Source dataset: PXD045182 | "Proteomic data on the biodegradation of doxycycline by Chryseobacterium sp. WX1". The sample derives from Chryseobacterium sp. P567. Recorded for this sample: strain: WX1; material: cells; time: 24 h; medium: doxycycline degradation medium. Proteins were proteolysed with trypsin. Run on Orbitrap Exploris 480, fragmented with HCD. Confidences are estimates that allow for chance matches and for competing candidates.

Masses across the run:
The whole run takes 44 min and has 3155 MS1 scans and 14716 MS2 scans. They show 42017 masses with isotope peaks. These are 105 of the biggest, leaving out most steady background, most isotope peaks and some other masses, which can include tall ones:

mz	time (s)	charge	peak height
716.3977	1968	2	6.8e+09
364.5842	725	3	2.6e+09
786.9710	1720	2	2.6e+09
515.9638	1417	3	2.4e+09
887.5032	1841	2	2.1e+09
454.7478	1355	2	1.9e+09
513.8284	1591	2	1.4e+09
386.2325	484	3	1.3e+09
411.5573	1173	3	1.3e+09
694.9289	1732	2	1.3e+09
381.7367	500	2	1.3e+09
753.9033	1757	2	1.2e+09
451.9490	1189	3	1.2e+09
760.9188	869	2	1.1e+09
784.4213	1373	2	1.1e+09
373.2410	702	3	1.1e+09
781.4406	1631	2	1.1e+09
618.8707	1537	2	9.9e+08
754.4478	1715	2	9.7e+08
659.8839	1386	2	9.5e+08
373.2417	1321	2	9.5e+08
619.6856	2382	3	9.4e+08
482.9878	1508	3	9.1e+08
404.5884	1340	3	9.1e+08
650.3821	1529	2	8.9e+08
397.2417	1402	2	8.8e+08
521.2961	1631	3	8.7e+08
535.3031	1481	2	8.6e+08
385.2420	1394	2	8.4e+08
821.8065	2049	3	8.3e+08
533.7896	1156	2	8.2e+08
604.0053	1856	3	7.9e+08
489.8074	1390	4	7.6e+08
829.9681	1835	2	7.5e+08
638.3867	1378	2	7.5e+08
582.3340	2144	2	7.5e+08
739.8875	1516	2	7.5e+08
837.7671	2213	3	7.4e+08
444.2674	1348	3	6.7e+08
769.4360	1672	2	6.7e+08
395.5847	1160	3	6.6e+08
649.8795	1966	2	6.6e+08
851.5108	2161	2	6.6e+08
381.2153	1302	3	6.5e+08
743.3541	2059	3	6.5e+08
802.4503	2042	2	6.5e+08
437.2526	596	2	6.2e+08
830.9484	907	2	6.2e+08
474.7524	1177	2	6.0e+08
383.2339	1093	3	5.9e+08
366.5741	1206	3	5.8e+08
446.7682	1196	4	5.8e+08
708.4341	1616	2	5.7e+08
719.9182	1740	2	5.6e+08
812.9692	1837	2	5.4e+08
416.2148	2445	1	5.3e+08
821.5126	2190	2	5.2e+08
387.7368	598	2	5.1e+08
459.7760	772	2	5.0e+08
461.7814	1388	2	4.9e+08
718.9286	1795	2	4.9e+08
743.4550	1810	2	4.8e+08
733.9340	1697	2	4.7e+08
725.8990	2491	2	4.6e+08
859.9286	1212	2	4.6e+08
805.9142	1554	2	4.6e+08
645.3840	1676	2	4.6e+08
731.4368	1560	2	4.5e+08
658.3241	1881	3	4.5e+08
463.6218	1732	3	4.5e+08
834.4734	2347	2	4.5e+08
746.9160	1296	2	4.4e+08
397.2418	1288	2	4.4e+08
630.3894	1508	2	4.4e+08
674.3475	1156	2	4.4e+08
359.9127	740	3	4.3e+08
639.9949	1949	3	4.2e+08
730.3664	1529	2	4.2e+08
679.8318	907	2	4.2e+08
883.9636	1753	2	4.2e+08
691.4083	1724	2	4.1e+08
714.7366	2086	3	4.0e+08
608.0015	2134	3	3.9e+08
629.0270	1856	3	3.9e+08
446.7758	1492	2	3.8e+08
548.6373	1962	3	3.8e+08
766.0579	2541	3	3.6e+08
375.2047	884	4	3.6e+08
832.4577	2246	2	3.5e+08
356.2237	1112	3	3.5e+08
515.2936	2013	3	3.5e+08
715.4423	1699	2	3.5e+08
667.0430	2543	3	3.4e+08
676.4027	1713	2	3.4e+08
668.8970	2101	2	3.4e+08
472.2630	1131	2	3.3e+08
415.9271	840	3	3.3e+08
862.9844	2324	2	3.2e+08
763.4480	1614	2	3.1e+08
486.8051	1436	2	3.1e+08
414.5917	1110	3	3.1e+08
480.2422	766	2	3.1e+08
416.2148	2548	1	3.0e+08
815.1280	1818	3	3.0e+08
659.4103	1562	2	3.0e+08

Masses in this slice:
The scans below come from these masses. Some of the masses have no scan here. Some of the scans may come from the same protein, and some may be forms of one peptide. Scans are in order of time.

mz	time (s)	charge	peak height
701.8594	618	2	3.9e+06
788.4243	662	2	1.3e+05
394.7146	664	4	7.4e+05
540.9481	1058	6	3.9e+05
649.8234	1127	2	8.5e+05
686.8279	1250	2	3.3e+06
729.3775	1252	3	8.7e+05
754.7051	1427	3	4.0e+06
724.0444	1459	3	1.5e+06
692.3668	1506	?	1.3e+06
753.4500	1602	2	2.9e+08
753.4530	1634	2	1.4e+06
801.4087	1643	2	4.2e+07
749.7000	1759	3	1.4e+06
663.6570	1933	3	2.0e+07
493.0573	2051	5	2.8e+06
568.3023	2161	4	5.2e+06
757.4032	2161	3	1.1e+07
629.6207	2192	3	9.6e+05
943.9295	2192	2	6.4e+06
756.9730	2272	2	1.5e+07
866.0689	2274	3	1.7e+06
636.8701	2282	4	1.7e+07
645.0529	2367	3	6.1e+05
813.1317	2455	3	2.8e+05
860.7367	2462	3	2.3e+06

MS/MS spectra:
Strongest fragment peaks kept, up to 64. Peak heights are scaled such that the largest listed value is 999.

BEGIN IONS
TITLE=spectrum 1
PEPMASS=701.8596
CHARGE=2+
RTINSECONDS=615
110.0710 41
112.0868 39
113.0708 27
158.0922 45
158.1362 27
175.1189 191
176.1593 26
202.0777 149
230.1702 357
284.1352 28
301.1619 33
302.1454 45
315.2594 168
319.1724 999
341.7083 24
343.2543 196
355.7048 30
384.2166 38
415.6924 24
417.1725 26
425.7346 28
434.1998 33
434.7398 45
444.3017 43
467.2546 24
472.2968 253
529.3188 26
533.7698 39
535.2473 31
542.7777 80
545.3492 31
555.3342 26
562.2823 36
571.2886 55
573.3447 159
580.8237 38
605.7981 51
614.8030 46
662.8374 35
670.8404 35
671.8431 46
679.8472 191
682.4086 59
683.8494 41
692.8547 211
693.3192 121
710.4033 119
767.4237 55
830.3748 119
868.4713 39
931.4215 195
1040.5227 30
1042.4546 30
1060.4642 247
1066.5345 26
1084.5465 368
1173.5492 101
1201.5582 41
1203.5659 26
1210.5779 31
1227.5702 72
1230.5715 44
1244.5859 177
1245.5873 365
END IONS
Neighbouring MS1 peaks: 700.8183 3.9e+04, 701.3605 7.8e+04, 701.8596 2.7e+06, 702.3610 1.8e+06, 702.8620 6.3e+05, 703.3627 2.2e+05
Explained peaks:
- 110.0710: Imm-H
- 112.0868: Imm-R-NH3
- 158.0922: y1-NH3
- 175.1189: y1
- 230.1702: cleaved tag
- 301.1619: y3-H2O
- 302.1454: y3-NH3
- 315.2594: a1
- 319.1724: y3
- 343.2543: b1
- 384.2166: b5++
- 415.6924: y8++
- 417.1725: y4-NH3
- 425.7346: b6-H2O++
- 434.1998: y4
- 434.7398: b6++
- 444.3017: a2
- 472.2968: b2
- 533.7698: b8-H2O++
- 535.2473: y5
- 542.7777: b8++
- 545.3492: a3
- 555.3342: b3-H2O
- 562.2823: b9-H2O++
- 571.2886: b9++
- 573.3447: b3
- 605.7981: b10-H2O++
- 614.8030: b10++
- 682.4086: a4
- 692.8547: parent-H2O++
- 693.3192: y7
- 710.4033: b4
- 767.4237: b5
- 830.3748: y8
- 868.4713: b6
- 931.4215: y9
- 1042.4546: y10-H2O
- 1060.4642: y10
- 1066.5345: b8-H2O
- 1084.5465: b8
Likeliest peptide: (+229.16)-IETHGTTDGSR (secure, 99%)
Source protein: Cytochrome C biogenesis protein CcsB (EU348_22100, A0A411DTT0, Chryseobacterium indologenes)

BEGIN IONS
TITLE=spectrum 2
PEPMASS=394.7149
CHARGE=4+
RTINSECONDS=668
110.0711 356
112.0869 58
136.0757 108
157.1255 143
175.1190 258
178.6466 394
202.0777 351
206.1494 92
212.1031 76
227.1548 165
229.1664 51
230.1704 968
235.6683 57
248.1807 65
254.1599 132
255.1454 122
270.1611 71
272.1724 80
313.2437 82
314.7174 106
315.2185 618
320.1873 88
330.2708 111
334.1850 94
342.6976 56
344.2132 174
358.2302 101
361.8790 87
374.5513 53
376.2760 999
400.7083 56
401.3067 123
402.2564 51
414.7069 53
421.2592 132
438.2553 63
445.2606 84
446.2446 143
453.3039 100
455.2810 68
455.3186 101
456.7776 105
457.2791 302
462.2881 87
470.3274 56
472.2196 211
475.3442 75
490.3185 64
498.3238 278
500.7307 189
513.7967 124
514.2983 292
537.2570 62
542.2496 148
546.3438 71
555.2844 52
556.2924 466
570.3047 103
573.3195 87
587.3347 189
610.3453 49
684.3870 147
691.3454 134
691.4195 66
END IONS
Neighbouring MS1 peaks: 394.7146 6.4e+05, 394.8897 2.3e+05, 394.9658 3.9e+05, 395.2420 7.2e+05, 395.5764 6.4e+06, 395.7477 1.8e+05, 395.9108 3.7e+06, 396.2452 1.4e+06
Explained peaks:
- 110.0711: Imm-H
- 230.1704: cleaved tag
- 376.2760: y1
- 414.7069: b6++
- 446.2446: b2
- 472.2196: b7++
- 475.3442: y2
- 500.7307: b8++
- 542.2496: b9-H2O++
- 691.3454: b5
Likeliest peptide: (+229.16)-SEASSHDGTVK(+229.16) (secure, 99%)
Source protein: YceI family protein (EG352_21565, A0AAD0Z3Z6, Chryseobacterium indologenes)

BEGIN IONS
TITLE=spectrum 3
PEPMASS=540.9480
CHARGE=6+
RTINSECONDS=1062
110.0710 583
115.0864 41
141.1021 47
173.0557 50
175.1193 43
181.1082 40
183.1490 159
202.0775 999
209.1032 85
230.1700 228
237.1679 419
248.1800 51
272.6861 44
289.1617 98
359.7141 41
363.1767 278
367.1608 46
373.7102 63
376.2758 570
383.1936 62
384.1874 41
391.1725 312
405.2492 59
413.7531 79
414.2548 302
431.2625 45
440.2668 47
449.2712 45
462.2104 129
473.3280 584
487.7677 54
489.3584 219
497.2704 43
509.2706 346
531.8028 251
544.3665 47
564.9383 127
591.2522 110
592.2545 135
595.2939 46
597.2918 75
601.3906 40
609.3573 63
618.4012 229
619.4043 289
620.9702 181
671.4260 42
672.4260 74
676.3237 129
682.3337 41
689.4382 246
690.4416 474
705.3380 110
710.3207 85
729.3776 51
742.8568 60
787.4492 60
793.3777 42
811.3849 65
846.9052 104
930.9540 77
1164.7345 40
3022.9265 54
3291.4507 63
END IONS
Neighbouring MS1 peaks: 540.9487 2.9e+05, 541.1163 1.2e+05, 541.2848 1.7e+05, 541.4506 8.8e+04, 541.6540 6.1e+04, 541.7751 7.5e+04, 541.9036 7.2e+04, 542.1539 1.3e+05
Explained peaks:
- 110.0710: Imm-H
- 230.1700: cleaved tag
- 237.1679: y2++
- 272.6861: y3++
- 373.7102: b4++
- 376.2758: y1
- 383.1936: int(PLDG)
- 384.1874: int(PSAQ)
- 473.3280: y2
- 487.7677: b6++
- 544.3665: y3
- 564.9383: b13+++
- 597.2918: b14+++
- 609.3573: b3
- 620.9702: b15+++
- 672.4260: y5
- 682.3337: b17+++
- 742.8568: b11++
- 787.4492: y6
- 811.3849: b12++
- 846.9052: b13++
- 930.9540: b15++
Likeliest peptide: (+229.16)-EHIHVEGDNHSHAPAPSAQPLDGAAPK(+229.16) (secure, 99%)
Source protein: Cytochrome C biogenesis protein CcsB (EU348_22100, A0A411DTT0, Chryseobacterium indologenes)

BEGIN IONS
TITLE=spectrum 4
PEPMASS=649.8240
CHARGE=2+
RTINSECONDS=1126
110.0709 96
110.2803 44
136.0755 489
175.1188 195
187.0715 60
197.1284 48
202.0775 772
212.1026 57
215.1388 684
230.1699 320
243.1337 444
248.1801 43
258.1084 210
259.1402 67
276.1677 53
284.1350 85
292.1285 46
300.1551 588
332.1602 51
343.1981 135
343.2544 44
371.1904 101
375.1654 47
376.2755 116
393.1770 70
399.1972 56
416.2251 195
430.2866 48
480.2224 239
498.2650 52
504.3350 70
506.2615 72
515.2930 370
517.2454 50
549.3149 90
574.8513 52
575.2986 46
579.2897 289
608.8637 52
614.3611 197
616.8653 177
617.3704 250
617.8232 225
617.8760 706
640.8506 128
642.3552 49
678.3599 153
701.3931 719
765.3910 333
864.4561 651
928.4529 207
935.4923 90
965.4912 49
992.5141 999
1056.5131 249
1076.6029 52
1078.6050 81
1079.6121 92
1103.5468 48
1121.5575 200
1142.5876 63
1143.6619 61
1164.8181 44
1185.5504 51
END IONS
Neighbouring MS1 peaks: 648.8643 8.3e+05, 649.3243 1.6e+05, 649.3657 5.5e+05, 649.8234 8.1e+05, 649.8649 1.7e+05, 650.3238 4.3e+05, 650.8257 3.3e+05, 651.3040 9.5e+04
Explained peaks:
- 136.0755: Imm-Y
- 175.1188: y1
- 215.1388: a2
- 243.1337: b2
- 258.1084: int(EGA)
- 259.1402: y2-NH3
- 276.1677: y2
- 292.1285: int(GAY)
- 300.1551: b3
- 343.1981: a4
- 371.1904: b4
- 416.2251: y4-CH4SO
- 480.2224: y4
- 515.2930: y5-CH4SO
- 579.2897: y5
- 614.3611: y6-CH4SO
- 617.8232: parent-CH4SO++
- 678.3599: y6
- 701.3931: y7-CH4SO
- 765.3910: y7
- 864.4561: y8-CH4SO
- 928.4529: y8
- 935.4923: y9-CH4SO
- 992.5141: y10-CH4SO
- 1056.5131: y10
- 1121.5575: y11-CH4SO
- 1185.5504: y11
Likeliest peptide: IEGAYSVVGM(+15.99)TR (secure, 99%)
Source protein: Amidophosphoribosyltransferase (purF, A0A411DMR0, Chryseobacterium indologenes)

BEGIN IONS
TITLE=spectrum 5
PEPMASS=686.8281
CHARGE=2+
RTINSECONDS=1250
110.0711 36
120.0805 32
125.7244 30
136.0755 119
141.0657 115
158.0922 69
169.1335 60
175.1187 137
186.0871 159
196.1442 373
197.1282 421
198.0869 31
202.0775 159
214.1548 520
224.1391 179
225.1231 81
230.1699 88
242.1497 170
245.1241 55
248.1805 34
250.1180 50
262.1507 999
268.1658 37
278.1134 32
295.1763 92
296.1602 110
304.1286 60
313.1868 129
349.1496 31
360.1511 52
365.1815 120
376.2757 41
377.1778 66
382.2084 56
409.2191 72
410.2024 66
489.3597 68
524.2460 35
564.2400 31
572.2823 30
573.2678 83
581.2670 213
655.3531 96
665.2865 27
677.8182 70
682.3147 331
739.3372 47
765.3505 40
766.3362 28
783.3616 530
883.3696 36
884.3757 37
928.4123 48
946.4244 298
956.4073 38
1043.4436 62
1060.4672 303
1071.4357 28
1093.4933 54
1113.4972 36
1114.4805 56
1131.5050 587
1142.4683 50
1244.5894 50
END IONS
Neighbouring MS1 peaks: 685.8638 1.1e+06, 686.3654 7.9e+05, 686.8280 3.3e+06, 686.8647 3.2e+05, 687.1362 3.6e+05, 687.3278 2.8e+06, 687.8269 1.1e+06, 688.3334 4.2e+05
Explained peaks:
- 120.0805: Imm-F
- 136.0755: Imm-Y
- 158.0922: y1-NH3
- 175.1187: y1
- 186.0871: int(AN)
- 214.1548: a2
- 224.1391: b2-H2O
- 225.1231: b2-NH3
- 242.1497: b2
- 245.1241: y2-NH3
- 250.1180: int(NY-CO)
- 262.1507: y2
- 278.1134: int(NY)
- 295.1763: b3-H2O
- 296.1602: b3-NH3
- 313.1868: b3
- 349.1496: int(ANY)
- 360.1511: y3-NH3
- 377.1778: y3
- 409.2191: b4-H2O
- 410.2024: b4-NH3
- 524.2460: y4
- 564.2400: y5-NH3
- 572.2823: b5-H2O
- 573.2678: b5-NH3
- 581.2670: y5
- 665.2865: y6-NH3
- 677.8182: parent-H2O++
- 682.3147: y6
- 765.3505: y7-H2O
- 766.3362: y7-NH3
- 783.3616: y7
- 928.4123: y8-H2O
- 946.4244: y8
- 1043.4436: y9-NH3
- 1060.4672: y9
- 1093.4933: b10-H2O
- 1113.4972: y10-H2O
- 1114.4805: y10-NH3
- 1131.5050: y10
- 1244.5894: y11
Likeliest peptide: QLANYTTGFDSR (secure, 99%)
Source protein: Cell division protein FtsA (ftsA, A0A411DSB3, Chryseobacterium indologenes)

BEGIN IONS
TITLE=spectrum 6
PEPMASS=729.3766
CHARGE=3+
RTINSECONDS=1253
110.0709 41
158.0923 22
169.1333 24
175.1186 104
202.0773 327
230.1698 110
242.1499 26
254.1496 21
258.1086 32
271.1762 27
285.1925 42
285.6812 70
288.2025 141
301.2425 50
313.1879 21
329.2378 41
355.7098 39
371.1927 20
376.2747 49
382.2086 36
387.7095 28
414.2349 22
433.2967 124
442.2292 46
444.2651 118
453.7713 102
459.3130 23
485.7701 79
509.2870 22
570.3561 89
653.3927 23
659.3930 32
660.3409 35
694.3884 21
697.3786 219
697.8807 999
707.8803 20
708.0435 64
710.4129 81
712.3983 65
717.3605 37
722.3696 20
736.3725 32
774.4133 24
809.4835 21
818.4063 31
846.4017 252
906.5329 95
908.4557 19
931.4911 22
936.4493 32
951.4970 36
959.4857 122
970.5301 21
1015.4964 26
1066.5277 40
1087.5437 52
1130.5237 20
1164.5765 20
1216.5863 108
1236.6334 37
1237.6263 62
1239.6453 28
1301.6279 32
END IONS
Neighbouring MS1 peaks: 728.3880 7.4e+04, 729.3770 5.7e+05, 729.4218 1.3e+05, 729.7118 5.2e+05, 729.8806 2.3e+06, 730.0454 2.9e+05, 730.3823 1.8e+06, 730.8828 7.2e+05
Explained peaks:
- 110.0709: Imm-H
- 230.1698: cleaved tag
- 254.1496: int(PVG)
- 285.6812: y3++
- 301.2425: a1
- 329.2378: b1
- 355.7098: y5-CH4SO++
- 371.1927: int(EIQ)
- 376.2747: y1
- 387.7095: y5++
- 433.2967: y2
- 444.2651: b2
- 453.7713: y7-CH4SO++
- 485.7701: y7++
- 570.3561: y3
- 653.3927: y4-CH4SO
- 660.3409: b4
- 708.0435: parent-CH4SO+++
- 710.4129: y5-CH4SO
- 717.3605: b5
- 774.4133: y5
- 809.4835: y6-CH4SO
- 818.4063: a6
- 846.4017: b6
- 906.5329: y7-CH4SO
- 931.4911: a7
- 959.4857: b7
- 970.5301: y7
- 1087.5437: b8
- 1216.5863: b9
Likeliest peptide: (+229.16)-VDSEGEIQEPVGM(+15.99)HGK(+229.16) (secure, 99%)
Source protein: Cell division protein FtsA (ftsA, A0A411DSB3, Chryseobacterium indologenes)

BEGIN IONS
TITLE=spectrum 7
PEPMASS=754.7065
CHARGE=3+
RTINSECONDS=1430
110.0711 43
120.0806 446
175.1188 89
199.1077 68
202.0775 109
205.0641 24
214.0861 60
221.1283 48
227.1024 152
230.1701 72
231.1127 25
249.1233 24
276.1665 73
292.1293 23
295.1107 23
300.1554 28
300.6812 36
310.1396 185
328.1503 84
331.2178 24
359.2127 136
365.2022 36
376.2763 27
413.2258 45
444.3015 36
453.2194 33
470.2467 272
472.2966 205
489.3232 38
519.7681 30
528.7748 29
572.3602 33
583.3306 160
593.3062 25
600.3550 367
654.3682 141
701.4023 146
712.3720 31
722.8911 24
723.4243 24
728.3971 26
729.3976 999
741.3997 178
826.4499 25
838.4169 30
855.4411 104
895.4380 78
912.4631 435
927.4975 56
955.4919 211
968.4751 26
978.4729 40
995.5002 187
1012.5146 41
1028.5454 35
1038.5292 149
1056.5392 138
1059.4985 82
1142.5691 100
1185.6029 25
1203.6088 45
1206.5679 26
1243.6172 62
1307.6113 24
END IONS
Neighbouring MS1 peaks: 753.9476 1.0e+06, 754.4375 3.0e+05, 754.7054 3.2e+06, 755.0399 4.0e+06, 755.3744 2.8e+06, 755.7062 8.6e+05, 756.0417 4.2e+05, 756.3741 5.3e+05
Explained peaks:
- 110.0711: Imm-H
- 120.0806: Imm-F
- 175.1188: y1
- 199.1077: int(EP-CO)
- 205.0641: int(M(+15.99)G)
- 221.1283: int(TF-CO)
- 227.1024: int(EP)
- 230.1701: cleaved tag
- 231.1127: int(TF-H2O)
- 249.1233: int(TF)
- 276.1665: y2
- 295.1107: int(FM(+15.99))
- 310.1396: int(PET-H2O)
- 328.1503: int(PET)
- 331.2178: a1
- 359.2127: b1
- 413.2258: y3
- 444.3015: a2
- 453.2194: y4-NH3
- 470.2467: y4
- 472.2966: b2
- 572.3602: a3
- 583.3306: y5
- 600.3550: b3
- 654.3682: y6
- 701.4023: a4
- 712.3720: b4-NH3
- 729.3976: b4
- 741.3997: y7
- 826.4499: b5
- 838.4169: y8-NH3
- 855.4411: y8
- 895.4380: y9-NH3
- 912.4631: y9
- 927.4975: a6
- 955.4919: b6
- 995.5002: y10-CH4SO
- 1028.5454: a7
- 1038.5292: b7-H2O
- 1056.5392: b7
- 1059.4985: y10
- 1142.5691: y11-CH4SO
- 1185.6029: b8-H2O
- 1203.6088: b8
- 1206.5679: y11
- 1243.6172: y12-CH4SO
- 1307.6113: y12
Likeliest peptide: (+229.16)-EIQEPETFM(+15.99)GNSAIGHTR (secure, 99%)
Source protein: a variant or close relative of Amidophosphoribosyltransferase (purF, A0A411DMR0, Chryseobacterium indologenes)

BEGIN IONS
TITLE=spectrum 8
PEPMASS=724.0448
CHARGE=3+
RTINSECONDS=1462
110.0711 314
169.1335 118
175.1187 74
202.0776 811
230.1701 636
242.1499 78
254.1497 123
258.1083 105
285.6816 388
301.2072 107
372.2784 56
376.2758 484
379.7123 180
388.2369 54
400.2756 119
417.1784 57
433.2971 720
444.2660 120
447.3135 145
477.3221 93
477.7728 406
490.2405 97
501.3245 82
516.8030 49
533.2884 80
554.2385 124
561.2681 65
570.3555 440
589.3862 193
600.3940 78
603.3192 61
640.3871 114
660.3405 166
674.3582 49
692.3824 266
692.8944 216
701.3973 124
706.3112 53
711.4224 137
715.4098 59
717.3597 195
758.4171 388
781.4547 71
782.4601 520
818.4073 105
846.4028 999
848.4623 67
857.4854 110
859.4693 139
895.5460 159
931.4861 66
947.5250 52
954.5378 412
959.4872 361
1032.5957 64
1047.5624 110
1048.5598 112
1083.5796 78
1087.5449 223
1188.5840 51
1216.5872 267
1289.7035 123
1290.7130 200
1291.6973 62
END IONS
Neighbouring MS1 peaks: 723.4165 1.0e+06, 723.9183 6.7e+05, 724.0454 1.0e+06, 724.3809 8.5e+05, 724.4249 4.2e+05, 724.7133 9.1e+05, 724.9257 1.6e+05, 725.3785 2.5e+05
Compared with scan 6, the neutral mass is about 16.00 Da lighter. Recurring here: scan 6's b6, b7, b8, b9, y1, y2, y3 and y3++. Moved by the same mass, divided by the ion's charge: that scan's y5 to 758.4171, y5++ to 379.7123, y7 to 954.5378, y7++ to 477.7728.
Explained peaks:
- 110.0711: Imm-H
- 230.1701: cleaved tag
- 242.1499: int(IQ)
- 254.1497: int(PVG)
- 258.1083: int(QE)
- 285.6816: y3++
- 376.2758: y1
- 379.7123: y5++
- 433.2971: y2
- 444.2660: b2
- 477.7728: y7++
- 533.2884: y8-H2O++
- 570.3555: y3
- 660.3405: b4
- 701.3973: y4
- 717.3597: b5
- 758.4171: y5
- 818.4073: a6
- 846.4028: b6
- 857.4854: y6
- 931.4861: a7
- 954.5378: y7
- 959.4872: b7
- 1083.5796: y8
- 1087.5449: b8
- 1216.5872: b9
Likeliest peptide: (+229.16)-VDSEGEIQEPVGMHGK(+229.16) (secure, 99%)
Source protein: Cell division protein FtsA (ftsA, A0A411DSB3, Chryseobacterium indologenes)

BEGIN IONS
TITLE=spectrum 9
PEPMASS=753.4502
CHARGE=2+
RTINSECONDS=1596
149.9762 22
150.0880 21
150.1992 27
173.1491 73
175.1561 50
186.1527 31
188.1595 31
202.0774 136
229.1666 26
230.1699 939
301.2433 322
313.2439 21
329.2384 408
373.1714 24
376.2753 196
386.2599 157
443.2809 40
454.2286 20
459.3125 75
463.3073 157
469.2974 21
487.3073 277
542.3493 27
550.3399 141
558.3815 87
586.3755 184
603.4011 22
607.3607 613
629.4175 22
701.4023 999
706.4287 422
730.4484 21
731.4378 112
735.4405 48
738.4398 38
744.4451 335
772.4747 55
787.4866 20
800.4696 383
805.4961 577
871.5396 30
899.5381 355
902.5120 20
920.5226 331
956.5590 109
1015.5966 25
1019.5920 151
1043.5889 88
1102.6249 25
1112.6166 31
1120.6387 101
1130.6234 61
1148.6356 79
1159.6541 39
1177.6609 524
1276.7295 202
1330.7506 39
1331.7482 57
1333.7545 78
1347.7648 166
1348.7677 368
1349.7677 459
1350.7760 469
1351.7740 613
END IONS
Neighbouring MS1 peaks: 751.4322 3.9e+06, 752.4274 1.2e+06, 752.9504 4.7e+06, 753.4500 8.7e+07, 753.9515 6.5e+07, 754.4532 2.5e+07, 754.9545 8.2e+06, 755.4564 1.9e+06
Explained peaks:
- 230.1699: cleaved tag
- 301.2433: a1
- 329.2384: b1
- 373.1714: int(GTVD)
- 376.2753: y1
- 386.2599: b2
- 459.3125: a3
- 463.3073: y2
- 469.2974: b3-H2O
- 487.3073: b3
- 550.3399: y3
- 558.3815: a4
- 586.3755: b4
- 607.3607: y4
- 701.4023: b5
- 706.4287: y5
- 744.4451: parent-H2O++
- 772.4747: a6
- 787.4866: y6-H2O
- 800.4696: b6
- 805.4961: y6
- 871.5396: a7
- 899.5381: b7
- 902.5120: y7-H2O
- 920.5226: y7
- 956.5590: b8
- 1015.5966: a9
- 1019.5920: y8
- 1043.5889: b9
- 1102.6249: y9-H2O
- 1112.6166: b10-H2O
- 1120.6387: y9
- 1130.6234: b10
- 1159.6541: y10-H2O
- 1177.6609: y10
Likeliest peptide: (+229.16)-VGTVDVVGSSK(+229.16) (secure, 99%)
Source protein: a variant or close relative of Phosphoserine aminotransferase (serC, A0A0N0ZVB0, Chryseobacterium indologenes)

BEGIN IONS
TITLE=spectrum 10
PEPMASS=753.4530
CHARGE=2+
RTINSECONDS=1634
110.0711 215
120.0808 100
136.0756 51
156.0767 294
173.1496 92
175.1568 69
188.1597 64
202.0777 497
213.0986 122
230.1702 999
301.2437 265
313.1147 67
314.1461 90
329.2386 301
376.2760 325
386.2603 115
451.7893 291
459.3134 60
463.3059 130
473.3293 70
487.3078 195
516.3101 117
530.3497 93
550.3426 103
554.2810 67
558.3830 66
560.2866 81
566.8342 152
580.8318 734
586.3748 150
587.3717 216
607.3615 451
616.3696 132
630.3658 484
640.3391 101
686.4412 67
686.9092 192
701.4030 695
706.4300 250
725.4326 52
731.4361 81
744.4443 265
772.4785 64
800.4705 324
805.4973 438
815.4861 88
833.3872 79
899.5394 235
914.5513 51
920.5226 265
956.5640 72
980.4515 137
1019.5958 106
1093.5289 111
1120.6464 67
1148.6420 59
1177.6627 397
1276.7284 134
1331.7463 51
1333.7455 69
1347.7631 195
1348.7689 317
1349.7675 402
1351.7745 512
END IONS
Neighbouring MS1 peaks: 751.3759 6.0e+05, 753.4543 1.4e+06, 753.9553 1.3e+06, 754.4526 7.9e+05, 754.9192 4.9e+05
The same precursor as scan 9. Recurring here: scan 9's y3, y4, y5, y6, y7, y8, y9 and y10.
Explained peaks:
- 230.1702: cleaved tag
- 301.2437: a1
- 329.2386: b1
- 376.2760: y1
- 386.2603: b2
- 459.3134: a3
- 463.3059: y2
- 487.3078: b3
- 550.3426: y3
- 558.3830: a4
- 586.3748: b4
- 607.3615: y4
- 701.4030: b5
- 706.4300: y5
- 744.4443: parent-H2O++
- 772.4785: a6
- 800.4705: b6
- 805.4973: y6
- 899.5394: b7
- 920.5226: y7
- 956.5640: b8
- 1019.5958: y8
- 1120.6464: y9
- 1177.6627: y10
Likeliest peptide: (+229.16)-VGTVDVVGSSK(+229.16) (secure, 99%)
Source protein: a variant or close relative of Phosphoserine aminotransferase (serC, A0A0N0ZVB0, Chryseobacterium indologenes)

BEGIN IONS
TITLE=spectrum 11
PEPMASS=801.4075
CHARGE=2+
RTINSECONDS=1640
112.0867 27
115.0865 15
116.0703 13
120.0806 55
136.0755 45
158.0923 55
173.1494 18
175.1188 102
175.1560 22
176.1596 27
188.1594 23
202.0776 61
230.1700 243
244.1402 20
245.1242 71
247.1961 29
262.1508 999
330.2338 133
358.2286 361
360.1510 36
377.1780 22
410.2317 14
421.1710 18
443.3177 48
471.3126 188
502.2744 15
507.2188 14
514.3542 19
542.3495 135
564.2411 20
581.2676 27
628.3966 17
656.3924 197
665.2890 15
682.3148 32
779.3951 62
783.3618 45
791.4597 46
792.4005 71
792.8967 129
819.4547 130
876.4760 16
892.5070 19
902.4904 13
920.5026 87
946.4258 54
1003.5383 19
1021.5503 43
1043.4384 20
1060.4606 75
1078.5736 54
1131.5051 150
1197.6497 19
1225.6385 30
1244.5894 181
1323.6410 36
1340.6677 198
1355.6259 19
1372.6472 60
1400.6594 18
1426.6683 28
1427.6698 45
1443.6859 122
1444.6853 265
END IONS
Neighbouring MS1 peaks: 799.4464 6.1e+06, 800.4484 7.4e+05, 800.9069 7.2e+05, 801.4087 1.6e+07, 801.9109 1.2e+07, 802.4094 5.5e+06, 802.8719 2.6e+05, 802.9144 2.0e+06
Compared with scan 5, the neutral mass is about 229.16 Da heavier. The peaks in common include scan 5's y3, y5, y6, y7, y8, y9, y10 and y11. Moved by the same mass: that scan's b2 to 471.3126, b3 to 542.3495.
Explained peaks:
- 112.0867: Imm-R-NH3
- 120.0806: Imm-F
- 136.0755: Imm-Y
- 158.0923: y1-NH3
- 175.1188: y1
- 230.1700: cleaved tag
- 244.1402: y2-H2O
- 245.1242: y2-NH3
- 262.1508: y2
- 330.2338: a1
- 358.2286: b1
- 360.1510: y3-NH3
- 377.1780: y3
- 421.1710: int(TGFD)
- 443.3177: a2
- 471.3126: b2
- 507.2188: y4-NH3
- 514.3542: a3
- 542.3495: b3
- 564.2411: y5-NH3
- 581.2676: y5
- 628.3966: a4
- 656.3924: b4
- 665.2890: y6-NH3
- 682.3148: y6
- 783.3618: y7
- 791.4597: a5
- 792.4005: parent-H2O++
- 792.8967: parent-NH3++
- 819.4547: b5
- 892.5070: a6
- 902.4904: b6-H2O
- 920.5026: b6
- 946.4258: y8
- 1003.5383: b7-H2O
- 1021.5503: b7
- 1043.4384: y9-NH3
- 1060.4606: y9
- 1078.5736: b8
- 1131.5051: y10
- 1197.6497: a9
- 1225.6385: b9
- 1244.5894: y11
- 1323.6410: b10-NH3
- 1340.6677: b10
Likeliest peptide: (+229.16)-QLANYTTGFDSR (secure, 99%)
Source protein: Cell division protein FtsA (ftsA, A0A411DSB3, Chryseobacterium indologenes)

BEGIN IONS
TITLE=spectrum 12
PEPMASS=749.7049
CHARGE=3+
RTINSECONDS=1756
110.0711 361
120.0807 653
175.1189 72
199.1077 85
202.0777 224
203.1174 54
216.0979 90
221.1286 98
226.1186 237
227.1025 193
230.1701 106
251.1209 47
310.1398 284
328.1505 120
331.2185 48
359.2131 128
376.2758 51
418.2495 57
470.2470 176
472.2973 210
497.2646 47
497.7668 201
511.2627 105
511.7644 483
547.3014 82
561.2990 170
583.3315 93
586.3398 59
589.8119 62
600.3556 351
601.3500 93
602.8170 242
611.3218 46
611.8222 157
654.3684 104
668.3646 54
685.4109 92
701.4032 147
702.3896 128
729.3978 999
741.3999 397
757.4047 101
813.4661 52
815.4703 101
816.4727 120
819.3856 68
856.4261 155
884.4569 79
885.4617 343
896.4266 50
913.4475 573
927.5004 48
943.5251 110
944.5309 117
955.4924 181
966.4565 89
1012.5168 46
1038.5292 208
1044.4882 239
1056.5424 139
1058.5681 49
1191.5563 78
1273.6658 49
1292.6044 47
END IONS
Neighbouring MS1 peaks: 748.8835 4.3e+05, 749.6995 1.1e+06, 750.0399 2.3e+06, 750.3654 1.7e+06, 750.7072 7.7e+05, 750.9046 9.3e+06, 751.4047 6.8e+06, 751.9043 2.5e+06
Compared with scan 7, this peptide measures about 15.00 Da lighter. Recurring here: that scan's b4, b6, b7, y1, y4, y5, y6 and y7. Shifted by that mass: that scan's y10 to 1044.4882, y11 to 1191.5563, y12 to 1292.6044.
Explained peaks:
- 110.0711: Imm-H
- 120.0807: Imm-F
- 175.1189: y1
- 199.1077: int(EP-CO)
- 227.1025: int(EP)
- 230.1701: cleaved tag
- 310.1398: int(PET-H2O)
- 328.1505: int(PET)
- 331.2185: a1
- 359.2131: b1
- 470.2470: y4
- 472.2973: b2
- 583.3315: y5
- 600.3556: b3
- 654.3684: y6
- 701.4032: a4
- 729.3978: b4
- 741.3999: y7
- 856.4261: y8
- 896.4266: y9-NH3
- 913.4475: y9
- 927.5004: a6
- 955.4924: b6
- 1038.5292: b7-H2O
- 1044.4882: y10
- 1056.5424: b7
- 1191.5563: y11
- 1292.6044: y12
Likeliest peptide: (+229.16)-EIQEPETFMGN(+0.98)SAIGHTR (secure, 99%)
Source protein: a variant or close relative of Amidophosphoribosyltransferase (purF, A0A411DMR0, Chryseobacterium indologenes)

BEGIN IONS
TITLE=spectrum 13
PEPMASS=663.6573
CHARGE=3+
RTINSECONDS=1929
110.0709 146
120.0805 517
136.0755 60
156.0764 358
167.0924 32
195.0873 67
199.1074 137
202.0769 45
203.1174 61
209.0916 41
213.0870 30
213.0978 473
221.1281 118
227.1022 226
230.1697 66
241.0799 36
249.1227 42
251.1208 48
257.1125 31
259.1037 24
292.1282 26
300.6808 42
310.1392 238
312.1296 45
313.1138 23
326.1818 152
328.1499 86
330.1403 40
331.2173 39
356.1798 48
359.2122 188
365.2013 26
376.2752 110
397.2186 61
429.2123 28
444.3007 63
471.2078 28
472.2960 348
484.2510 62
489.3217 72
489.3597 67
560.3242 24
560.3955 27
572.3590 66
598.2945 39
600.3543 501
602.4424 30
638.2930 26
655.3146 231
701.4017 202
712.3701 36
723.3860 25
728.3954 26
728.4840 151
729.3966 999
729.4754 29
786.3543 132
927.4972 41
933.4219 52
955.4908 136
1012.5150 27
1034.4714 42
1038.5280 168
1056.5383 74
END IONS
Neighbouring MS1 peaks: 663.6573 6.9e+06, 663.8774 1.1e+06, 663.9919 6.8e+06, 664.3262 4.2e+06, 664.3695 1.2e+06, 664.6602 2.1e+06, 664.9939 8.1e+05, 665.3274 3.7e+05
Compared with scan 12, this peptide measures about 258.14 Da lighter. Shared peaks include scan 12's b1, b2, b3, b4, b6 and b7. Shifted by that mass: that scan's y8 to 598.2945 (y6 here), y9 to 655.3146 (y7 here), y10 to 786.3543 (y8 here), y11 to 933.4219 (y9 here), y12 to 1034.4714 (y10 here).
Explained peaks:
- 110.0709: Imm-H
- 120.0805: Imm-F
- 156.0764: y1
- 195.0873: y2-H2O
- 199.1074: int(EP-CO)
- 209.0916: int(EP-H2O)
- 213.0978: y2
- 221.1281: int(TF-CO)
- 227.1022: int(EP)
- 230.1697: cleaved tag
- 249.1227: int(TF)
- 259.1037: int(GNS)
- 310.1392: int(PET-H2O)
- 326.1818: y3
- 328.1499: int(PET)
- 330.1403: int(GNSA)
- 331.2173: a1
- 359.2122: b1
- 397.2186: y4
- 444.3007: a2
- 472.2960: b2
- 484.2510: y5
- 572.3590: a3
- 598.2945: y6
- 600.3543: b3
- 638.2930: y7-NH3
- 655.3146: y7
- 701.4017: a4
- 712.3701: b4-NH3
- 729.3966: b4
- 786.3543: y8
- 927.4972: a6
- 933.4219: y9
- 955.4908: b6
- 1034.4714: y10
- 1038.5280: b7-H2O
- 1056.5383: b7
Likeliest peptide: (+229.16)-EIQEPETFMGNSAIGH (secure, 99%)
Source protein: a variant or close relative of Amidophosphoribosyltransferase (purF, A0A411DMR0, Chryseobacterium indologenes)

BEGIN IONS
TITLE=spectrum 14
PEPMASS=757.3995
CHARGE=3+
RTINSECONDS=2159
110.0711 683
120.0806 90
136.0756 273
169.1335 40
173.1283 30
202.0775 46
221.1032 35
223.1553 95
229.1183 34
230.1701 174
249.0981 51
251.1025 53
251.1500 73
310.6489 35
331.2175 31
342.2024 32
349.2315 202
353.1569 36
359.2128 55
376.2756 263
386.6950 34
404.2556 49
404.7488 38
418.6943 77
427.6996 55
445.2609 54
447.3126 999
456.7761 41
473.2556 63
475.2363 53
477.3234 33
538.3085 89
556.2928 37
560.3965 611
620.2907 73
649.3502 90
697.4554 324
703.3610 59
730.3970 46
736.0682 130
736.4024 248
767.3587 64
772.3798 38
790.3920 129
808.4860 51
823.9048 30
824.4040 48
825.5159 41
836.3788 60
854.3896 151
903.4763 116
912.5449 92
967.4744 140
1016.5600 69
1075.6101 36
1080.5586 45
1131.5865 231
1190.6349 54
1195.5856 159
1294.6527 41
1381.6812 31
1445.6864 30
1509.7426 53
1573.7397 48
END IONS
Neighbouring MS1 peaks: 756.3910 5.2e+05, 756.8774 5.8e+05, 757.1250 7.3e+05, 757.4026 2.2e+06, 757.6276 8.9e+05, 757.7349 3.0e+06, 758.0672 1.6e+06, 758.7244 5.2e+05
Explained peaks:
- 110.0711: Imm-H
- 120.0806: Imm-F
- 136.0756: Imm-Y
- 223.1553: y2-H2O++
- 230.1701: cleaved tag
- 331.2175: a1
- 342.2024: int(ILD)
- 359.2128: b1
- 376.2756: y1
- 445.2609: a2
- 456.7761: y6++
- 473.2556: b2
- 538.3085: y7++
- 556.2928: b3-CH4SO
- 620.2907: b3
- 703.3610: b4-CH4SO
- 736.0682: parent-CH4SO+++
- 736.4024: parent-CH4SO+++ isotope
- 767.3587: b4
- 790.3920: b5-CH4SO
- 836.3788: b5-H2O
- 854.3896: b5
- 903.4763: b6-CH4SO
- 912.5449: y6
- 967.4744: b6
- 1016.5600: b7-CH4SO
- 1075.6101: y7
- 1080.5586: b7
- 1131.5865: b8-CH4SO
- 1190.6349: y8
- 1195.5856: b8
- 1294.6527: b9-CH4SO
Likeliest peptide: (+229.16)-ENM(+15.99)FSILDYAQHISK(+229.16) (secure, 99%)
Source protein: a variant or close relative of Phosphoserine aminotransferase (serC, A0A0N0ZVB0, Chryseobacterium indologenes)

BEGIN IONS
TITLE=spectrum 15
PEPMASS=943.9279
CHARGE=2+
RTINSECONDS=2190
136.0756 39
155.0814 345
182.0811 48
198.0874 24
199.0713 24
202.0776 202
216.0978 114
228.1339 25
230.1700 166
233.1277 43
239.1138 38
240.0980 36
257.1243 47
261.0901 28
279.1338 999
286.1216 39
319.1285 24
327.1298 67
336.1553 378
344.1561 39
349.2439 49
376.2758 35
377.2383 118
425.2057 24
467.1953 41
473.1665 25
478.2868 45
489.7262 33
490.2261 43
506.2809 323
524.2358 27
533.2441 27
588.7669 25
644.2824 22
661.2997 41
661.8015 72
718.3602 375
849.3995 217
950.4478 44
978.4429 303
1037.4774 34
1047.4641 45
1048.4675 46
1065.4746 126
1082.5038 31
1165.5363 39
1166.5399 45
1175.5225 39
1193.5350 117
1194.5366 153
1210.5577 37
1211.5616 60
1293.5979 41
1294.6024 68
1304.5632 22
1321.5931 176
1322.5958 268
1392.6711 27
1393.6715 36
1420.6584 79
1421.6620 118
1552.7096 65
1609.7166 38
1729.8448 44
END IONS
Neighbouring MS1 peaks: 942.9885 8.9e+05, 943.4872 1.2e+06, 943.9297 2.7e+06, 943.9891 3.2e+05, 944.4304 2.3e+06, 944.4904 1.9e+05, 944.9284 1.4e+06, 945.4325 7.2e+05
Explained peaks:
- 136.0756: Imm-Y
- 155.0814: int(GP)
- 182.0811: y1
- 198.0874: int(SQ-H2O)
- 216.0978: int(SQ)
- 228.1339: int(QV)
- 230.1700: cleaved tag
- 257.1243: int(QQ)
- 261.0901: int(ME)
- 279.1338: y2
- 286.1216: int(MGP)
- 336.1553: y3
- 344.1561: int(SQQ)
- 349.2439: a1
- 377.2383: b1
- 467.1953: y4
- 473.1665: int(EPDM)
- 478.2868: a2
- 506.2809: b2
- 718.3602: b4
- 849.3995: b5
- 950.4478: a6
- 978.4429: b6
- 1037.4774: a7
- 1047.4641: b7-H2O
- 1048.4675: b7-H2O isotope
- 1065.4746: b7
- 1165.5363: a8
- 1166.5399: a8 isotope
- 1175.5225: b8-H2O
- 1193.5350: b8
- 1194.5366: b8 isotope
- 1293.5979: a9
- 1304.5632: b9-NH3
- 1321.5931: b9
- 1322.5958: b9 isotope
- 1392.6711: a10
- 1393.6715: a10 isotope
- 1420.6584: b10
- 1421.6620: b10 isotope
Likeliest peptide: (+229.16)-FEPDMESQQVMGPY (secure, 99%)
Source protein: Cytochrome C biogenesis protein CcsB (EU348_22100, A0A411DTT0, Chryseobacterium indologenes)

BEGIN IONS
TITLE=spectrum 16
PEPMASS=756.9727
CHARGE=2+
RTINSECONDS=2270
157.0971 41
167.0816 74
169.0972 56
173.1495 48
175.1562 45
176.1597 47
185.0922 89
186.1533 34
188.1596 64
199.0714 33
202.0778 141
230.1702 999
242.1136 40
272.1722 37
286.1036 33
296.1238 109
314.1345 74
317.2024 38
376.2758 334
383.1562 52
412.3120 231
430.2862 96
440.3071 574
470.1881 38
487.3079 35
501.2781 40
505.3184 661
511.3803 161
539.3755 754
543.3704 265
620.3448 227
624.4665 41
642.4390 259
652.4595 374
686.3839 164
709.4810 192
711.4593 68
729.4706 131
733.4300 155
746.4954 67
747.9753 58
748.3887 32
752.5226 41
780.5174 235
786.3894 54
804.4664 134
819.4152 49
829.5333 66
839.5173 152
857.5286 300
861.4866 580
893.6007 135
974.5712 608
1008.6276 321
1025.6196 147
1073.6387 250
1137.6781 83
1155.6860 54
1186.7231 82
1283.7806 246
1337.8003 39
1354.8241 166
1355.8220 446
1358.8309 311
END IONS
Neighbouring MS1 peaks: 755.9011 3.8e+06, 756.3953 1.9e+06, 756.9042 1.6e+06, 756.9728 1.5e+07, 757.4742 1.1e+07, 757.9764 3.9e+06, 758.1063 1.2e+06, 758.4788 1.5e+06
Explained peaks:
- 230.1702: cleaved tag
- 376.2758: y1
- 412.3120: a2
- 440.3071: b2
- 487.3079: y2-H2O
- 505.3184: y2
- 511.3803: a3
- 539.3755: b3
- 620.3448: y3
- 624.4665: a4
- 652.4595: b4
- 709.4810: b5
- 733.4300: y4
- 747.9753: parent-H2O++
- 752.5226: a6
- 780.5174: b6
- 804.4664: y5
- 861.4866: y6
- 893.6007: b7
- 974.5712: y7
- 1008.6276: b8
- 1073.6387: y8
- 1137.6781: b9
- 1186.7231: y9
Likeliest peptide: (+229.16)-PLVLGAIDEK(+229.16) (secure, 99%)
Source protein: Amidophosphoribosyltransferase (purF, A0A411DMR0, Chryseobacterium indologenes)

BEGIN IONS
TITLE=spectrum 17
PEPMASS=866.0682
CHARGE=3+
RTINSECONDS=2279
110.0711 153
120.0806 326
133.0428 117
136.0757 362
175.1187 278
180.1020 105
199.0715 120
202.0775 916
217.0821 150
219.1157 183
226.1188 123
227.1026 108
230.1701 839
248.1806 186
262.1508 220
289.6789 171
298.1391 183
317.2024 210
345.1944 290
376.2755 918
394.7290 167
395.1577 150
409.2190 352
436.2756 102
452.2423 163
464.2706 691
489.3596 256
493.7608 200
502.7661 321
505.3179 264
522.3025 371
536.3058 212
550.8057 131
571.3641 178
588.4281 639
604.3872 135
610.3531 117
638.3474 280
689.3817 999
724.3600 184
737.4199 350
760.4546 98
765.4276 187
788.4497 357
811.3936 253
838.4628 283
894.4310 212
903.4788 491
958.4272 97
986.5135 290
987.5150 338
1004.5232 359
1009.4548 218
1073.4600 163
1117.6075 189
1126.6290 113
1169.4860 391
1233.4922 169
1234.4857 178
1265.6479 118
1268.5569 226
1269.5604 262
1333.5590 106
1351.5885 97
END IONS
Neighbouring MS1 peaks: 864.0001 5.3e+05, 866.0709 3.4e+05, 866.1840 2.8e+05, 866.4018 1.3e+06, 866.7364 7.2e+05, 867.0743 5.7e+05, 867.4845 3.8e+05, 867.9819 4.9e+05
Explained peaks:
- 120.0806: Imm-F
- 133.0428: Imm-C(cam)
- 175.1187: y1
- 230.1701: cleaved tag
- 262.1508: y2
- 317.2024: b1
- 409.2190: y3
- 436.2756: a2
- 464.2706: b2
- 522.3025: y4
- 724.3600: y6
- 811.3936: y7
- 894.4310: y8-CH4SO
- 903.4788: b6
- 958.4272: y8
- 986.5135: b7-H2O
- 987.5150: b7-H2O isotope
- 1004.5232: b7
- 1009.4548: y9-CH4SO
- 1073.4600: y9
- 1117.6075: b8
- 1169.4860: y10-CH4SO
- 1233.4922: y10
- 1234.4857: y10 isotope
- 1268.5569: y11-CH4SO
- 1269.5604: y11-CH4SO isotope
Likeliest peptide: (+229.16)-SFPEVNTLM(+15.99)VC(+57.02)DM(+15.99)SSDIFSR (secure, 99%)
Source protein: Phosphoserine aminotransferase (serC, A0A0N0ZVB0, Chryseobacterium indologenes)

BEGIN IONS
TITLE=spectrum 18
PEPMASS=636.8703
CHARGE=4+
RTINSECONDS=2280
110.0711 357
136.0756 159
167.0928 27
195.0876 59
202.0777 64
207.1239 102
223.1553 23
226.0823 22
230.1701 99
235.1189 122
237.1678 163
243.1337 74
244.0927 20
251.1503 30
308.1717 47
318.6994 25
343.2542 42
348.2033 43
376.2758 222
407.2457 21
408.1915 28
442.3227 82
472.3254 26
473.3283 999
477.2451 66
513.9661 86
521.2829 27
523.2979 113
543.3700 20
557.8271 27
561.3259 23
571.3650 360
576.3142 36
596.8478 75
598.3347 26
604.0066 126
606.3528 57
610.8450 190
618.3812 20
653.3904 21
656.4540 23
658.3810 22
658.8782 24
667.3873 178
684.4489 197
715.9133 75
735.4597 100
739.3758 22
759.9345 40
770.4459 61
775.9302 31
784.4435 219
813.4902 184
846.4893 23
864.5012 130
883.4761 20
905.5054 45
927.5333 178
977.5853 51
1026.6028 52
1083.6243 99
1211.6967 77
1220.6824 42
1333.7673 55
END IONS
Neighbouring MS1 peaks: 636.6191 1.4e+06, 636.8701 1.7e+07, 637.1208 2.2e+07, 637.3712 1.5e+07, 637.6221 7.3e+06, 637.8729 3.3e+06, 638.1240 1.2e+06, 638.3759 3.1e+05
Explained peaks:
- 110.0711: Imm-H
- 136.0756: Imm-Y
- 167.0928: int(GH-CO)
- 195.0876: int(GH)
- 207.1239: int(PH-CO)
- 223.1553: int(HL-CO)
- 226.0823: int(EN-H2O)
- 230.1701: cleaved tag
- 235.1189: int(PH)
- 237.1678: y2++
- 243.1337: int(EI)
- 244.0927: int(EN)
- 251.1503: int(HL)
- 308.1717: int(GHL)
- 318.6994: y3++
- 343.2542: b1
- 348.2033: int(HLP)
- 376.2758: y1
- 442.3227: b2
- 473.3283: y2
- 477.2451: int(PHIE)
- 523.2979: b12+++
- 543.3700: a3
- 557.8271: y7++
- 571.3650: b3
- 576.3142: int(PHIEV)
- 604.0066: b14+++
- 606.3528: y8++
- 610.8450: b9++
- 618.3812: y3-H2O
- 656.4540: a4
- 658.3810: b10-H2O++
- 658.8782: b10-NH3++
- 667.3873: b10++
- 684.4489: b4
- 715.9133: b11++
- 735.4597: y4
- 739.3758: int(PHIEVY)
- 759.9345: y11++
- 775.9302: b12-NH3++
- 784.4435: b12++
- 813.4902: b5
- 846.4893: y5-H2O
- 864.5012: y5
- 905.5054: b14++
- 927.5333: b6
- 977.5853: y6
- 1026.6028: b7
- 1083.6243: b8
- 1211.6967: y8
- 1220.6824: b9
- 1333.7673: b10
Likeliest peptide: (+229.16)-LVEIENVGHLPHIEVYPK(+229.16) (uncertain, 50%); or (+229.16)-LVELENVGHLPHIEVYPK(+229.16) (uncertain, 50%)
I/L variants: identical fragment masses.
Source protein: Alpha/beta hydrolase (AOB46_04900, A0A0N0IXH1, Chryseobacterium indologenes)

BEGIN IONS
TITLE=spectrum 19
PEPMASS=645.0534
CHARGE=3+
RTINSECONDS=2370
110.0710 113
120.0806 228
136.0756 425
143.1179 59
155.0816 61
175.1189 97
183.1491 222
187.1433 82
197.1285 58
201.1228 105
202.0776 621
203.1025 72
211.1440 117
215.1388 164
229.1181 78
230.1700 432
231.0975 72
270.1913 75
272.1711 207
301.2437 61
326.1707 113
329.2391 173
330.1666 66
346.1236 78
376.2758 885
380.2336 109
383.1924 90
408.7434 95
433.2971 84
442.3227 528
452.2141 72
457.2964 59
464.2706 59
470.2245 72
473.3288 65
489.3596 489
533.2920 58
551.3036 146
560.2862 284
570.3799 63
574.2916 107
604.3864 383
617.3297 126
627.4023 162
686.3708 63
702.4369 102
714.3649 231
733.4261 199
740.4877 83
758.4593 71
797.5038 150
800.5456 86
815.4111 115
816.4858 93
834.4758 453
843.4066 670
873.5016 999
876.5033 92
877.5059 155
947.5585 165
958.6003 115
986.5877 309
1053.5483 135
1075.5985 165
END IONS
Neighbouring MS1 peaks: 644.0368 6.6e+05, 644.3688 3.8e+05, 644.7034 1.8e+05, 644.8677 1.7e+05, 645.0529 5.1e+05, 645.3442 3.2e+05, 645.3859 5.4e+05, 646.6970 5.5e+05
Explained peaks:
- 136.0756: Imm-Y
- 183.1491: int(IP-CO)
- 187.1433: int(IT-CO)
- 197.1285: int(IT-H2O)
- 201.1228: int(DI-CO)
- 203.1025: int(TE-CO)
- 211.1440: int(IP)
- 215.1388: int(IT)
- 229.1181: int(DI)
- 230.1700: cleaved tag
- 231.0975: int(TE)
- 301.2437: a1
- 329.2391: b1
- 346.1236: int(TED)
- 376.2758: y1
- 442.3227: b2
- 489.3596: y2
- 604.3864: y3
- 702.4369: b4
- 733.4261: y4
- 816.4858: b6
- 834.4758: y5
- 873.5016: b7
- 947.5585: y6
- 986.5877: b8
Likeliest peptide: (+229.16)-VIPYGGGIITEDIK(+229.16) (secure, 99%)
Source protein: Cell division protein FtsA (ftsA, A0A411DSB3, Chryseobacterium indologenes)

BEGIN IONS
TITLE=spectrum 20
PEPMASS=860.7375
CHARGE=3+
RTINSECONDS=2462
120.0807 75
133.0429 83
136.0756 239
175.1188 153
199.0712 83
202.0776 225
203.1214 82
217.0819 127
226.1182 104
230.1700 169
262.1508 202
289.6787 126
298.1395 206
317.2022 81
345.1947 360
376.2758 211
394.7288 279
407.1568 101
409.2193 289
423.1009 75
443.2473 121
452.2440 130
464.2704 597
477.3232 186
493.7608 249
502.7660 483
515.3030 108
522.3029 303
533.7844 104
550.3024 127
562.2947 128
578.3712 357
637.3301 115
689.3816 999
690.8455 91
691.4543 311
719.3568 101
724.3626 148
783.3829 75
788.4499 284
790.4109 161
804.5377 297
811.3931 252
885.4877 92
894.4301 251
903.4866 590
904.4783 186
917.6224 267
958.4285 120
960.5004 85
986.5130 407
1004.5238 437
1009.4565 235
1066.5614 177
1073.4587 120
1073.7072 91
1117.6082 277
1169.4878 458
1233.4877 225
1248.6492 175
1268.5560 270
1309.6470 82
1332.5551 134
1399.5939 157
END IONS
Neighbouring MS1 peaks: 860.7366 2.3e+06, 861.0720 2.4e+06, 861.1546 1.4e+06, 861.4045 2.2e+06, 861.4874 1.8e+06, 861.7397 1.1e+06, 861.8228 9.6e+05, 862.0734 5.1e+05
Compared with scan 17, the neutral mass is about 15.99 Da lighter. Recurring here: scan 17's y2, y3, y4, y6, y7, y8, y9 and y10.
Explained peaks:
- 120.0807: Imm-F
- 133.0429: Imm-C(cam)
- 175.1188: y1
- 230.1700: cleaved tag
- 262.1508: y2
- 317.2022: b1
- 409.2193: y3
- 423.1009: int(C(+57.02)DM(+15.99))
- 464.2704: b2
- 522.3029: y4
- 637.3301: y5
- 724.3626: y6
- 811.3931: y7
- 894.4301: y8-CH4SO
- 958.4285: y8
- 986.5130: b7-H2O
- 1004.5238: b7
- 1009.4565: y9-CH4SO
- 1073.4587: y9
- 1117.6082: b8
- 1169.4878: y10-CH4SO
- 1233.4877: y10
- 1248.6492: b9
- 1268.5560: y11-CH4SO
- 1332.5551: y11
- 1399.5939: y12-CH4SO
Likeliest peptide: (+229.16)-SFPEVNTLMVC(+57.02)DM(+15.99)SSDIFSR (secure, 99%)
Source protein: Phosphoserine aminotransferase (serC, A0A0N0ZVB0, Chryseobacterium indologenes)

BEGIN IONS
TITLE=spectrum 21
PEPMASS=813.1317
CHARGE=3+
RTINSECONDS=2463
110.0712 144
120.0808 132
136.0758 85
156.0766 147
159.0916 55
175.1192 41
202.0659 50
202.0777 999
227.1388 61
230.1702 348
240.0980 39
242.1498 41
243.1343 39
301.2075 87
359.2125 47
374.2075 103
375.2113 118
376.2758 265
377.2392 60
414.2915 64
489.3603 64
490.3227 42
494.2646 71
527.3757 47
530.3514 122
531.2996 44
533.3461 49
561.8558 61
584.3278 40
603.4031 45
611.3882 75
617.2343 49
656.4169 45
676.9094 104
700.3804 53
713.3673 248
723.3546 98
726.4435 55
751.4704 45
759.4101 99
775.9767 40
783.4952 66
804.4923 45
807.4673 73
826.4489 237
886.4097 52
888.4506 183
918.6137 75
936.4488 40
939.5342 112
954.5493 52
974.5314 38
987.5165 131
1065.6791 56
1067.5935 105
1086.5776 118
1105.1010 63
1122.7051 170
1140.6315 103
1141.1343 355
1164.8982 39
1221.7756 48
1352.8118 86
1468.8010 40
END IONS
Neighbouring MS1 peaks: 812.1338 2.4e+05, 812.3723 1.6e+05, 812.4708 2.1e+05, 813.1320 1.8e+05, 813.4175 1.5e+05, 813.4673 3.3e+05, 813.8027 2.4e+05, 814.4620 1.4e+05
Explained peaks:
- 120.0808: Imm-F
- 230.1702: cleaved tag
- 376.2758: y1
- 377.2392: b1
- 490.3227: b2
- 603.4031: y3
- 751.4704: y9++
- 936.4488: b6
- 974.5314: y13++
Likeliest peptide: (+229.16)-FITDDDIEALK(+229.16)DQVK(+229.16) (probable, 90%)
Source protein: Cell division protein FtsA (ftsA, A0A411DSB3, Chryseobacterium indologenes)

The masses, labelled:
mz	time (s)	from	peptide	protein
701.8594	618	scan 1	(+229.16)-IETHGTTDGSR	Cytochrome C biogenesis protein CcsB (A0A411DTT0)
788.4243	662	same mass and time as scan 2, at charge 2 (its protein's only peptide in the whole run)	(+229.16)-SEASSHDGTVK(+229.16)	YceI family protein (A0AAD0Z3Z6) (rests on one peptide)
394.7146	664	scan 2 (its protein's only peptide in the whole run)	(+229.16)-SEASSHDGTVK(+229.16)	YceI family protein (A0AAD0Z3Z6) (rests on one peptide)
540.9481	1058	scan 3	(+229.16)-EHIHVEGDNHSHAPAPSAQPLDGAAPK(+229.16)	Cytochrome C biogenesis protein CcsB (A0A411DTT0)
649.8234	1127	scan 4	IEGAYSVVGM(+15.99)TR	purF
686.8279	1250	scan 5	QLANYTTGFDSR	ftsA
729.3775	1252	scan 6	(+229.16)-VDSEGEIQEPVGM(+15.99)HGK(+229.16)	ftsA
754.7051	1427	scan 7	(+229.16)-EIQEPETFM(+15.99)GNSAIGHTR	a variant or close relative of purF
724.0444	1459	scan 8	(+229.16)-VDSEGEIQEPVGMHGK(+229.16)	ftsA
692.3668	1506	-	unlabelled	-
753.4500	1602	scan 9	(+229.16)-VGTVDVVGSSK(+229.16)	a variant or close relative of serC
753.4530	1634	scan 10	(+229.16)-VGTVDVVGSSK(+229.16)	a variant or close relative of serC
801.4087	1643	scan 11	(+229.16)-QLANYTTGFDSR	ftsA
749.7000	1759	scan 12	(+229.16)-EIQEPETFMGN(+0.98)SAIGHTR	a variant or close relative of purF
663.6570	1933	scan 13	(+229.16)-EIQEPETFMGNSAIGH	a variant or close relative of purF
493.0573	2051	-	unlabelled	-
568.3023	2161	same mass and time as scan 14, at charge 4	(+229.16)-ENM(+15.99)FSILDYAQHISK(+229.16)	a variant or close relative of serC
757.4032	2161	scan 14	(+229.16)-ENM(+15.99)FSILDYAQHISK(+229.16)	a variant or close relative of serC
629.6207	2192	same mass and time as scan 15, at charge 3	(+229.16)-FEPDMESQQVMGPY	Cytochrome C biogenesis protein CcsB (A0A411DTT0)
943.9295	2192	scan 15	(+229.16)-FEPDMESQQVMGPY	Cytochrome C biogenesis protein CcsB (A0A411DTT0)
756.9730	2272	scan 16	(+229.16)-PLVLGAIDEK(+229.16)	purF
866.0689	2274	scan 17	(+229.16)-SFPEVNTLM(+15.99)VC(+57.02)DM(+15.99)SSDIFSR	serC
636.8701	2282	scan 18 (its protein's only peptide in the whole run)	(+229.16)-LVEIENVGHLPHIEVYPK(+229.16) (I or L uncertain)	Alpha/beta hydrolase (A0A0N0IXH1) (rests on one peptide)
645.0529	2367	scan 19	(+229.16)-VIPYGGGIITEDIK(+229.16)	ftsA
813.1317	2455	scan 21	(+229.16)-FITDDDIEALK(+229.16)DQVK(+229.16)	ftsA
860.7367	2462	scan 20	(+229.16)-SFPEVNTLMVC(+57.02)DM(+15.99)SSDIFSR	serC

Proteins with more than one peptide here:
- Scans 1, 3 and 15: 3 peptides of Cytochrome C biogenesis protein CcsB (EU348_22100, A0A411DTT0, Chryseobacterium indologenes). These scans cover residues 481-518 and 715-728 of its 1089 residues.
- Scans 4, 7, 12, 13 and 16: 4 peptides of Amidophosphoribosyltransferase (purF, A0A411DMR0, Chryseobacterium indologenes) or of its close relatives.
- Scans 5, 6, 8, 11, 19 and 21: 4 peptides of Cell division protein FtsA (ftsA, A0A411DSB3, Chryseobacterium indologenes). These scans cover residues 102-116, 136-151, 230-243 and 341-352 of its 461 residues.
- Scans 9, 10, 14, 17 and 20: 3 peptides of Phosphoserine aminotransferase (serC, A0A0N0ZVB0, Chryseobacterium indologenes) or of its close relatives.